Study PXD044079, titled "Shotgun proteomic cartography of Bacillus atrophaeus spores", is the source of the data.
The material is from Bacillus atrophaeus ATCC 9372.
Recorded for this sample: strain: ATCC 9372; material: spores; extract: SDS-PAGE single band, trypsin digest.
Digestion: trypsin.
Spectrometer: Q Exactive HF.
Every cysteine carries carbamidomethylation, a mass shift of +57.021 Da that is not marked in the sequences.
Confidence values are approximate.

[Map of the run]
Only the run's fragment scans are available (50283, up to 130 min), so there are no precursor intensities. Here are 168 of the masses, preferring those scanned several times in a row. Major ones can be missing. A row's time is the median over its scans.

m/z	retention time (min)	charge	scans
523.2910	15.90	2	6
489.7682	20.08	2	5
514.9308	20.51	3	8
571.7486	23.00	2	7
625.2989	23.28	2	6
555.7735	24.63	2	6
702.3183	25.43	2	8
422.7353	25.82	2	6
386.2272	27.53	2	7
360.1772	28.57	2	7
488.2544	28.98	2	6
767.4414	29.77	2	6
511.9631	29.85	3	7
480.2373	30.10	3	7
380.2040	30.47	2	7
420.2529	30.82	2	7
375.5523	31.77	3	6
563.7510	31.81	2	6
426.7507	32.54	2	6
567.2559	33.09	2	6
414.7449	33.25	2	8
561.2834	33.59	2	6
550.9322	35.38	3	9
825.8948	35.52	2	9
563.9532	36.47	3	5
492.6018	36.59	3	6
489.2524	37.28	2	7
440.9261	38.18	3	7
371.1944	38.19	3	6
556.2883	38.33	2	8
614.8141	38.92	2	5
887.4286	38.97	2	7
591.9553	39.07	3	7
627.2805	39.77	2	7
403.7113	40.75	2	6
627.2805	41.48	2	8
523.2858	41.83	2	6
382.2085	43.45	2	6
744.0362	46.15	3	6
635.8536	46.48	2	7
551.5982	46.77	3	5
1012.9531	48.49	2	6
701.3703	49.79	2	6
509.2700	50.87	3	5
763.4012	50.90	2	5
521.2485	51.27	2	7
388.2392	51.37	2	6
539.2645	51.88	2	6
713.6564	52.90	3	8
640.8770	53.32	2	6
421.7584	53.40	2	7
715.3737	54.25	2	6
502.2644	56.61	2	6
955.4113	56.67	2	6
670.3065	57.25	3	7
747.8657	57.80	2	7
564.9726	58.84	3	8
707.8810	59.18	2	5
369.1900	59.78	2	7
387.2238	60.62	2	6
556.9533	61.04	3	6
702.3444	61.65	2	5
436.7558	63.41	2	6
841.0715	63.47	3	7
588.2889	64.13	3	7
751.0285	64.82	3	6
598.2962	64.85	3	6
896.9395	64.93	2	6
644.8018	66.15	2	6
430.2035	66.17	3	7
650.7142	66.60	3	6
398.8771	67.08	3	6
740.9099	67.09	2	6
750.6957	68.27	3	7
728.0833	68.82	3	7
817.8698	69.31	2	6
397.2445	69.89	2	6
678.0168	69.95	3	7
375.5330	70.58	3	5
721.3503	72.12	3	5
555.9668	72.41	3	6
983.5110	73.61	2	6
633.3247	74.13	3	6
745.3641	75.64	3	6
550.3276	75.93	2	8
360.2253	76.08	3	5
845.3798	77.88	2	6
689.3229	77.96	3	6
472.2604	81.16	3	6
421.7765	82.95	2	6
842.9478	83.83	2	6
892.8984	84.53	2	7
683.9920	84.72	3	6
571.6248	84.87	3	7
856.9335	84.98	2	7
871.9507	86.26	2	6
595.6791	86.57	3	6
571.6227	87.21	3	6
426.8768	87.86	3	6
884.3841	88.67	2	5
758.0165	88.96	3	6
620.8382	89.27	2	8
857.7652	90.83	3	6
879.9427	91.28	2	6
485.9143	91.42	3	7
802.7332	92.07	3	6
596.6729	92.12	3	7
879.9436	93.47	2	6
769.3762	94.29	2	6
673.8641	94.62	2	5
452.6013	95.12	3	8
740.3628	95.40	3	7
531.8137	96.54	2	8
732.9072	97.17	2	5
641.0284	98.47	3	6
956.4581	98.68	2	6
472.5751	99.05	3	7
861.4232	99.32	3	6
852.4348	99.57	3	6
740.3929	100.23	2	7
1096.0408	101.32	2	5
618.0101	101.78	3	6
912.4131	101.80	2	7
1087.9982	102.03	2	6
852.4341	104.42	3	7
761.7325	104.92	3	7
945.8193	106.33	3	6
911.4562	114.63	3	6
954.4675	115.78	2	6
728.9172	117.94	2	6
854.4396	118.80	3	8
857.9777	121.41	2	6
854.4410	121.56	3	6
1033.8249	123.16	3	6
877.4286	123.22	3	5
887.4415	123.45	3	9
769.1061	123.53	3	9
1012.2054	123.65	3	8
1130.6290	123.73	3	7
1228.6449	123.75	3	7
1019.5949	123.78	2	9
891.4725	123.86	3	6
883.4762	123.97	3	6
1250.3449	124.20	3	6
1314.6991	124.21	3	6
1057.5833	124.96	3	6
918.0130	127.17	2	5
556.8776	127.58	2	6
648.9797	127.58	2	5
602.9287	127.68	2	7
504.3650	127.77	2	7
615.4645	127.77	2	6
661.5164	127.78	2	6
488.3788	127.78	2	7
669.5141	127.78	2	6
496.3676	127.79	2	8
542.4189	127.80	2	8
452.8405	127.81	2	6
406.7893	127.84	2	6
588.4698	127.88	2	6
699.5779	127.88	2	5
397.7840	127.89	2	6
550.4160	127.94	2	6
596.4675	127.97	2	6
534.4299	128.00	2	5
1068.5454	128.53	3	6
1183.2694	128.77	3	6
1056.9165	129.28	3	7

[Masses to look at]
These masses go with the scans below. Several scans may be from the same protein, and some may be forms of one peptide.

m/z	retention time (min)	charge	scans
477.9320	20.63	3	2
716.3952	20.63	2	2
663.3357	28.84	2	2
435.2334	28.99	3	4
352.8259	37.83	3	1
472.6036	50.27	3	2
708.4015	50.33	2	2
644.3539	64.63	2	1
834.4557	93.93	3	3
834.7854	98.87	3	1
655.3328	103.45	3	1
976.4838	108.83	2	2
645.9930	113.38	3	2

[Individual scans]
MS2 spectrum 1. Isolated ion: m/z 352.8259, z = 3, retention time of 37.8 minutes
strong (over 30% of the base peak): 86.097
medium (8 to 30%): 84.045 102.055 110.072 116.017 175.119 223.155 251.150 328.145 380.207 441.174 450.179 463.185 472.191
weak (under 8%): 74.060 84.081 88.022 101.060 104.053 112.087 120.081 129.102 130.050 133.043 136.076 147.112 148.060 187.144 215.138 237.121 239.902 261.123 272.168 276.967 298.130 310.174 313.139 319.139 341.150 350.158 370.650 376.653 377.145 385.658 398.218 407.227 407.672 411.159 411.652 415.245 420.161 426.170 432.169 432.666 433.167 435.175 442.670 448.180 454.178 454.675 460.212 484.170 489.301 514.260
First choice: unidentified

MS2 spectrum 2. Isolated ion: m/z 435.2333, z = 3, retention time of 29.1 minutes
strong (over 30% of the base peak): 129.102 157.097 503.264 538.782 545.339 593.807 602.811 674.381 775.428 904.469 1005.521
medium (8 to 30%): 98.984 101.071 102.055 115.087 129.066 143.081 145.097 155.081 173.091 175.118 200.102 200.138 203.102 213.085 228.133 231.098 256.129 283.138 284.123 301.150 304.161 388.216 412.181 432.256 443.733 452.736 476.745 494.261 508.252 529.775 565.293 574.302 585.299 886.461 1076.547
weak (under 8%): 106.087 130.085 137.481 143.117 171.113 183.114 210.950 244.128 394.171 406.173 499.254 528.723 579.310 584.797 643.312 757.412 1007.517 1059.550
First choice: VGAATETELKER (99%)
From: Chaperonin GroEL (groEL, A0ABM5LTA9)
Identified fragments: internal-GA-CO 101.071, imm(E) 102.055, internal-AA-CO 115.087, internal-GA 129.066, a2 129.102, internal-AA 143.081, internal-AT-CO 145.097, internal-AT-H2O 155.081, b2 157.097, internal-AT 173.091, y1 175.118, internal-GAA 200.102, a3 200.138, internal-TE-CO 203.102, internal-TE-H2O 213.085, b3 228.133, internal-TE 231.098, internal-AAT 244.128, internal-GAAT 301.150, y2 304.161, y6^2 388.216, y3 432.256, y7-H2O^2 443.733, y7^2 452.736, y8-H2O^2 494.261, y8^2 503.264, y9-H2O^2 529.775, y9^2 538.782, y4 545.339, b11^2 565.293, y10^2 574.302, y11-H2O^2 593.807, y11^2 602.811, y5 674.381, y6-H2O 757.412, y6 775.428, y7-H2O 886.461, y7 904.469, y8 1005.521, y9 1076.547

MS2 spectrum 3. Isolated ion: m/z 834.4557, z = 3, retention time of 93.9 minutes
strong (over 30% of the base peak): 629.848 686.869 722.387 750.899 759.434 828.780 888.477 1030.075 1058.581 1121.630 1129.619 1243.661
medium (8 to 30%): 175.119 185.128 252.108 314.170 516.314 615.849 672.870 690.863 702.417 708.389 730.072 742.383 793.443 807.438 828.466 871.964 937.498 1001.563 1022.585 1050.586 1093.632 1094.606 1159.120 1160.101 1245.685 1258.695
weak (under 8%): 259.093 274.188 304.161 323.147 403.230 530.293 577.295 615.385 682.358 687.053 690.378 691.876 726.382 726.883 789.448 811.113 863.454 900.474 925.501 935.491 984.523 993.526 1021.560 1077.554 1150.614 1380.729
First choice: ALEEPIRQIAHNAGLEGSVIVER (99%)
From: Chaperonin GroEL (groEL, A0ABM5LTA9)
Identified fragments: y1 175.119, b2 185.128, internal-HN 252.108, internal-EE 259.093, y2 304.161, b3 314.170, internal-AHN 323.147, y3 403.230, y4 516.314, y5 615.385, b11^2 629.848, y13-NH3^2 682.358, b12^2 686.869, y13^2 690.863, y6 702.417, b13^2 722.387, y14^2 726.382, y14^2 M+1 726.883, b14-NH3^2 742.383, b14^2 750.899, y7 759.434, b15^2 807.438, p-NH3^3 828.780, b16-NH3^2 863.454, b16^2 871.964, y8 888.477, b17^2 900.474, b8 937.498, y9-NH3 984.523, b19^2 993.526, y9 1001.563, y19-NH3^2 1021.560, y19^2 1030.075, b9 1050.586, y10 1058.581, a10 1093.632, y20^2 1094.606, b10 1121.630, y11 1129.619, y21-NH3^2 1150.614, y21^2 1159.120, y12 1243.661, b11 1258.695, y13 1380.729

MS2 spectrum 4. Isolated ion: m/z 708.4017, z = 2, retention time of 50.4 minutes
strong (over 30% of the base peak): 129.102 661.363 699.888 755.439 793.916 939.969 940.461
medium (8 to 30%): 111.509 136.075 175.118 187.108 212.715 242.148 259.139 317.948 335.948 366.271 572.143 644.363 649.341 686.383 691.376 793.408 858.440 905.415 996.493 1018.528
First choice: KLRIEDALNSTR (90%)
From: Chaperonin GroEL (groEL, A0ABM5LTA9)
Identified fragments: y1 175.118, y2-NH3 259.139, y11^2 644.363, y6 661.363, p-NH3^2 699.888, b6 755.439, y8 905.415, y9 1018.528

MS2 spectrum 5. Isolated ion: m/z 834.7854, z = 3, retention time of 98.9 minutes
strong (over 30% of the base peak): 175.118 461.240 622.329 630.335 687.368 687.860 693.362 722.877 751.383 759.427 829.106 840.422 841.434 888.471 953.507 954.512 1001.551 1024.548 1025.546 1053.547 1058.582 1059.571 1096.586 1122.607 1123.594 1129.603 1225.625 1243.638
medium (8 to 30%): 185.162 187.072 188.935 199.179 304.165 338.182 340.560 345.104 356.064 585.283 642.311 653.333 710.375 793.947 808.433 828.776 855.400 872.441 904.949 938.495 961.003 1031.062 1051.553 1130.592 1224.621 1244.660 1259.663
Against scan 3, this peptide measures about 0.99 Da heavier. Shared peaks include that scan's y1, y2, y7, y8, y9, y10, y11 and y12. Moved by the same mass, divided by the ion's charge: scan 3's b8 to 938.495, b9 to 1051.553, b10 to 1122.607, b11 to 1259.663, b11^2 to 630.335.
First choice: ALEEPIRQ[Deamidated]IAHNAGLEGSVIVER (80%); none of these (20%)
From: Chaperonin GroEL (groEL, A0ABM5LTA9), if the peptide is right
Identified fragments: y1 175.118, y2 304.165, b8-NH3^2 461.240, y12^2 622.329, b11^2 630.335, b6 653.333, b12^2 687.368, b13^2 722.877, b14^2 751.383, y7 759.427, p-H2O^3 828.776, p-NH3^3 829.106, b16^2 872.441, y8 888.471, b8 938.495, y9 1001.551, b9 1051.553, y10 1058.582, b10 1122.607, y11 1129.603, y12-H2O 1225.625, y12 1243.638, b11 1259.663

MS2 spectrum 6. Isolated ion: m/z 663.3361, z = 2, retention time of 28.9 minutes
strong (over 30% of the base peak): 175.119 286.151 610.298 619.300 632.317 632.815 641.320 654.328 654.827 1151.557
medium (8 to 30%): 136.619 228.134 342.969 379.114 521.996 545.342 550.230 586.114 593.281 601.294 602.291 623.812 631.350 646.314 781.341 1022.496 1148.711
First choice: no reliable match

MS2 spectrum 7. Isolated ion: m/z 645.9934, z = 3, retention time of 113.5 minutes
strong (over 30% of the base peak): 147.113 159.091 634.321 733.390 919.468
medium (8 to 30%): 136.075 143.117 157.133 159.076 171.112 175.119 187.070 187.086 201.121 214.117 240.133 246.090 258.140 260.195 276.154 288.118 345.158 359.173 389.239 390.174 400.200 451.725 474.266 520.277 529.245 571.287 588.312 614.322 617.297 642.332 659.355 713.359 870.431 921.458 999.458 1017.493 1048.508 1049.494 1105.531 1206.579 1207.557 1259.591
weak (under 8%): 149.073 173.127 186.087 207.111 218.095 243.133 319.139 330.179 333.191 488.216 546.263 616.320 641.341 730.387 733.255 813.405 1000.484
First choice: IGVGFNAATGEWVNMIEK (99%)
From: Chaperonin GroEL (groEL, A0ABM5LTA9)
Identified fragments: a2 143.117, y1 147.113, internal-TG 159.076, imm(W) 159.091, b2 171.112, internal-NA 186.087, internal-GE 187.070, internal-VN 214.117, internal-NM-CO 218.095, internal-IE 243.133, internal-NM 246.090, y2 276.154, internal-TGE 288.118, internal-GFN 319.139, internal-VNM 345.158, internal-NMI 359.173, y3 389.239, internal-GFNA 390.174, y7-NH3^2 451.725, b5 474.266, internal-NMIE 488.216, y4 520.277, b6-NH3 571.287, b6 588.312, y5-NH3 617.297, y5 634.321, b7-H2O 641.341, b7 659.355, b8-NH3 713.359, b8 730.387, y6 733.390, y7 919.468, b11 1017.493, y8 1048.508, y9 1105.531, y10 1206.579

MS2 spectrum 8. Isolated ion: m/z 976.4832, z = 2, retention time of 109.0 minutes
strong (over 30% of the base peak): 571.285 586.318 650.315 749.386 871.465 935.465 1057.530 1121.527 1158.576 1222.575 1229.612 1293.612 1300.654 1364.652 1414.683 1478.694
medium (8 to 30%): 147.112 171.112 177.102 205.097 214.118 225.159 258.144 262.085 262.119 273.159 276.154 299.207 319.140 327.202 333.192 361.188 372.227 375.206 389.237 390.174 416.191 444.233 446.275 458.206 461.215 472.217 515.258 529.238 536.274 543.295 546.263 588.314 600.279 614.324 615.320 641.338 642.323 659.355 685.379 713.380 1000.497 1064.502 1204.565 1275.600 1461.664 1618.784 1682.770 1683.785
Relative to scan 7, the neutral mass is about 15.99 Da heavier. Shared peaks include that scan's b2, b6, b7, y1, y2 and y3. Shifted by that mass: that scan's y4 to 536.274, y5 to 650.315, y6 to 749.386, y7 to 935.465, y8 to 1064.502.
First choice: IGVGFNAATGEWVNM[Oxidation]IEK (99%)
From: Chaperonin GroEL (groEL, A0ABM5LTA9)
Identified fragments: y1 147.112, b2 171.112, internal-GF-CO 177.102, internal-GF 205.097, internal-VN 214.118, y2-H2O 258.144, internal-NM[Oxidation] 262.085, internal-FN 262.119, y2 276.154, a4 299.207, internal-GFN 319.140, b4 327.202, internal-GVGF 361.188, y3 389.237, internal-GFNA 390.174, internal-GEWV 472.217, internal-EWVN 529.238, y4 536.274, b6-NH3 571.285, y5-CH4SO 586.318, b6 588.314, b7-H2O 641.338, b7-NH3 642.323, y5 650.315, b7 659.355, y6 749.386, y7-CH4SO 871.465, y7 935.465, y9-CH4SO 1057.530, y8 1064.502, y9 1121.527, y10-CH4SO 1158.576, y10-H2O 1204.565, y10 1222.575, y11-CH4SO 1229.612, y11-H2O 1275.600, y11 1293.612, y12-CH4SO 1300.654, y12 1364.652, y13-NH3 1461.664, y13 1478.694, y15-CH4SO 1618.784, y15 1682.770, y15 M+1 1683.785

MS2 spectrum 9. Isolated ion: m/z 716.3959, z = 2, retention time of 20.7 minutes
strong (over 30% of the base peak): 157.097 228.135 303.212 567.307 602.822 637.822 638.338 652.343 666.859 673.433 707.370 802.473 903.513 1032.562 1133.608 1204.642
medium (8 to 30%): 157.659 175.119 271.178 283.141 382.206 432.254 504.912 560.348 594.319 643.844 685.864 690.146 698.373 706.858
Compared with scan 2, the neutral mass is about 128.10 Da heavier. Recurring here: scan 2's b2 and b3. Shifted by that mass: scan 2's y1 to 303.212 (y2 here), y2 to 432.254 (y3 here), y3 to 560.348 (y4 here), y4 to 673.433 (y5 here), y5 to 802.473 (y6 here).
First choice: VGAATETELKERK (99%)
From: Chaperonin GroEL (groEL, A0ABM5LTA9)
Identified fragments: b2 157.097, b3 228.135, y2 303.212, b5-H2O 382.206, y3 432.254, y4 560.348, y9^2 567.307, y10-NH3^2 594.319, y10^2 602.822, y11^2 638.338, y12^2 666.859, y5 673.433, y6 802.473, y7 903.513, y8 1032.562, y9 1133.608, y10 1204.642

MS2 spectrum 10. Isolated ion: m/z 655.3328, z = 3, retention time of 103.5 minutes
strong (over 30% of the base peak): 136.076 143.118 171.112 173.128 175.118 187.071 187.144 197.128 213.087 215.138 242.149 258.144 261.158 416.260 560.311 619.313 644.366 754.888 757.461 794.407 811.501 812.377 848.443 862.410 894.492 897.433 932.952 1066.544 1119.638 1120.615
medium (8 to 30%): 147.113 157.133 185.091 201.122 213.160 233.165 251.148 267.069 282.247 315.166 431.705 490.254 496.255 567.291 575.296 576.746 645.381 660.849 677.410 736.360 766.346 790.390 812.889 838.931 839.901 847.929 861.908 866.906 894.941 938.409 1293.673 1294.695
First choice: VAAVEAEGDAQTGINIVLR, carrying a potassium ion in place of a proton (+37.956 Da) at an undetermined site (40%); none of these (60%)
From: Chaperonin GroEL (groEL, A0ABM5LTA9), if the peptide is right
Identified fragments: a2 143.118, b2 171.112, y1 175.118, b3 242.149, y11^2 619.313, y15^2 812.377, y16^2 861.908, y16^2 M+1 862.410, y17^2 897.433, y18^2 932.952

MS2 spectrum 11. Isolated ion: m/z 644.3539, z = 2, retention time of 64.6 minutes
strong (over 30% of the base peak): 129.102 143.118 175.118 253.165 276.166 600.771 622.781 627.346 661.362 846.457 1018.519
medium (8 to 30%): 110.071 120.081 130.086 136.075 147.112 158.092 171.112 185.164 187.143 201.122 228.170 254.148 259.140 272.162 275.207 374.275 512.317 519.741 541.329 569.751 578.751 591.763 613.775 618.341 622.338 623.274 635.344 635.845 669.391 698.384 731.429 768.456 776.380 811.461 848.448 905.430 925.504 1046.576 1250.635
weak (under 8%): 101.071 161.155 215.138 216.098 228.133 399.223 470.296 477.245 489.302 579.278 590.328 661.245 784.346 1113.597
Relative to scan 4, the neutral mass is about 128.10 Da lighter. The peaks in common include that scan's y1, y6, y8 and y9. Moved by the same mass: scan 4's b6 to 627.346 (b5 here).
First choice: LRIEDALNSTR (99%)
From: Chaperonin GroEL (groEL, A0ABM5LTA9)
Identified fragments: y1-NH3 158.092, y1 175.118, b2-NH3 253.165, y2-NH3 259.140, y2 276.166, y4 477.245, b4 512.317, y5 590.328, b5 627.346, p-H2O^2 635.344, p-NH3^2 635.845, y6 661.362, b6 698.384, y7 776.380, b7 811.461, y8 905.430, b8 925.504, y9 1018.519, b10 1113.597

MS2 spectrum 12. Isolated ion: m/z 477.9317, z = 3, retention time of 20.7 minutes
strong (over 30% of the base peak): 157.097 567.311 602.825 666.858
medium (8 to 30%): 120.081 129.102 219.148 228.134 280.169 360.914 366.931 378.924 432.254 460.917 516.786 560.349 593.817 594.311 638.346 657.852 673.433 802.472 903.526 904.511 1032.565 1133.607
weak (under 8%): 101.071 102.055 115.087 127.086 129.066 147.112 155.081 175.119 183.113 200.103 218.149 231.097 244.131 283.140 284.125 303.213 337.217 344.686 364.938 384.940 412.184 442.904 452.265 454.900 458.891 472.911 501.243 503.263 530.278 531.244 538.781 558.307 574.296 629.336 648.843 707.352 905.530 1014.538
Same neutral mass as scan 9, at another charge and at about the same time. The peaks in common include scan 9's y6, y7, y8, y9, y9^2, y10^2, y11^2 and y12^2.
First choice: VGAATETELKERK (99%)
From: Chaperonin GroEL (groEL, A0ABM5LTA9)
Identified fragments: internal-GA-CO 101.071, imm(E) 102.055, internal-GA 129.066, a2 129.102, y1 147.112, b2 157.097, internal-GAA 200.103, b3 228.134, internal-TE 231.097, y2 303.213, y5^2 337.217, y3 432.254, y7^2 452.265, y8^2 516.786, y9-H2O^2 558.307, y4 560.349, y9^2 567.311, y10-H2O^2 593.817, y10-NH3^2 594.311, y10^2 602.825, y11-H2O^2 629.336, y11^2 638.346, y12-H2O^2 657.852, y12^2 666.858, y5 673.433, y6 802.472, y7 903.526, y8 1032.565, y9 1133.607

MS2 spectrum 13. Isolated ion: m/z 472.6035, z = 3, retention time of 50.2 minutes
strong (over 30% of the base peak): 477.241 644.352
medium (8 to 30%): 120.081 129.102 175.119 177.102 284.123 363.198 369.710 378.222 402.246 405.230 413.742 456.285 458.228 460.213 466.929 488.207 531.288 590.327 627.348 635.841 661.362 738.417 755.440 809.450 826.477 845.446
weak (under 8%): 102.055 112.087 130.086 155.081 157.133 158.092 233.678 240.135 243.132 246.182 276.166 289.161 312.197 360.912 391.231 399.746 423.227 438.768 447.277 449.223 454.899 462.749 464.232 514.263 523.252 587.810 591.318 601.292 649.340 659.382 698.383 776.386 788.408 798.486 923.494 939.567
Same neutral mass as scan 4, in a different charge state and at about the same time. The peaks in common include that scan's b6, y1, y6 and y11^2.
First choice: KLRIEDALNSTR (99%)
From: Chaperonin GroEL (groEL, A0ABM5LTA9)
Identified fragments: imm(E) 102.055, imm(R-NH3) 112.087, y1-NH3 158.092, y1 175.119, internal-IE 243.132, y2 276.166, b5-NH3^2 312.197, y3 363.198, b6-NH3^2 369.710, b6^2 378.222, b7-NH3^2 405.230, b7^2 413.742, y4-NH3 460.213, p-NH3^3 466.929, y4 477.241, internal-RIED 514.263, y10^2 587.810, y5 590.327, y11-NH3^2 635.841, y11^2 644.352, y6 661.362, b6-NH3 738.417, b6 755.440, y7 776.386, a7 798.486, b7-NH3 809.450, b7 826.477, b8 939.567

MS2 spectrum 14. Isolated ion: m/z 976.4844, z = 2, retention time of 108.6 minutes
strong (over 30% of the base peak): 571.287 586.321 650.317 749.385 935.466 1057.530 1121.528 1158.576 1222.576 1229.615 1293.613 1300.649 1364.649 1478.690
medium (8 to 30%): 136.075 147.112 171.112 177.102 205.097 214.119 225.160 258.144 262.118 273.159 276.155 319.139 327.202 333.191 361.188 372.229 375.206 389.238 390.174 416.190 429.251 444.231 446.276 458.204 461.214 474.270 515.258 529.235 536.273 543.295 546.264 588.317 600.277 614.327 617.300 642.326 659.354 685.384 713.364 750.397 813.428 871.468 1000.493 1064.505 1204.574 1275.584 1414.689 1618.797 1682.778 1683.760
The same precursor as scan 8 and at about the same time. Shared peaks include scan 8's y7, y8, y9, y10, y11, y12, y13 and y15.
First choice: IGVGFNAATGEWVNM[Oxidation]IEK (99%)
From: Chaperonin GroEL (groEL, A0ABM5LTA9)
Identified fragments: y1 147.112, b2 171.112, internal-GF-CO 177.102, internal-GF 205.097, internal-VN 214.119, y2-H2O 258.144, internal-FN 262.118, y2 276.155, internal-GFN 319.139, b4 327.202, internal-GVGF 361.188, y3 389.238, internal-GFNA 390.174, a5 446.276, b5 474.270, y4 536.273, b6-NH3 571.287, y5-CH4SO 586.321, b6 588.317, b7-NH3 642.326, y5 650.317, b7 659.354, y6-CH4SO 685.384, b8-NH3 713.364, y6 749.385, b9-H2O 813.428, y7-CH4SO 871.468, y7 935.466, y9-CH4SO 1057.530, y8 1064.505, y9 1121.528, y10-CH4SO 1158.576, y10-H2O 1204.574, y10 1222.576, y11-CH4SO 1229.615, y11 1293.613, y12-CH4SO 1300.649, y12 1364.649, y13-CH4SO 1414.689, y13 1478.690, y15 1682.778

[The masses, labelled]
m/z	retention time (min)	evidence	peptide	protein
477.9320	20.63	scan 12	VGAATETELKERK	groEL
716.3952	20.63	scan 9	VGAATETELKERK	groEL
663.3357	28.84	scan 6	not assigned	-
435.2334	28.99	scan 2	VGAATETELKER	groEL
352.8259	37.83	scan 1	not assigned	-
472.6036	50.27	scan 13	KLRIEDALNSTR	groEL
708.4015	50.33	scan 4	KLRIEDALNSTR	groEL
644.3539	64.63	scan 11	LRIEDALNSTR	groEL
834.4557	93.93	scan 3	ALEEPIRQIAHNAGLEGSVIVER	groEL
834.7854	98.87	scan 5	ALEEPIRQ[Deamidated]IAHNAGLEGSVIVER (uncertain)	groEL, if the peptide is right
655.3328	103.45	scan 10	VAAVEAEGDAQTGINIVLR + a potassium ion in place of a proton (+37.956 Da) (site open) (only a guess)	groEL, if the peptide is right
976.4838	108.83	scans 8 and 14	IGVGFNAATGEWVNM[Oxidation]IEK	groEL
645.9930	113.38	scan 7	IGVGFNAATGEWVNMIEK	groEL

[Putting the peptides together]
- Scans 2, 3, 4, 7, 8, 9, 11, 12, 13 and 14: 6 peptides of Chaperonin GroEL (groEL, A0ABM5LTA9). These scans cover residues 379-402, 443-465 and 471-488 of its 544 residues. Scans 5 and 10 may belong here too.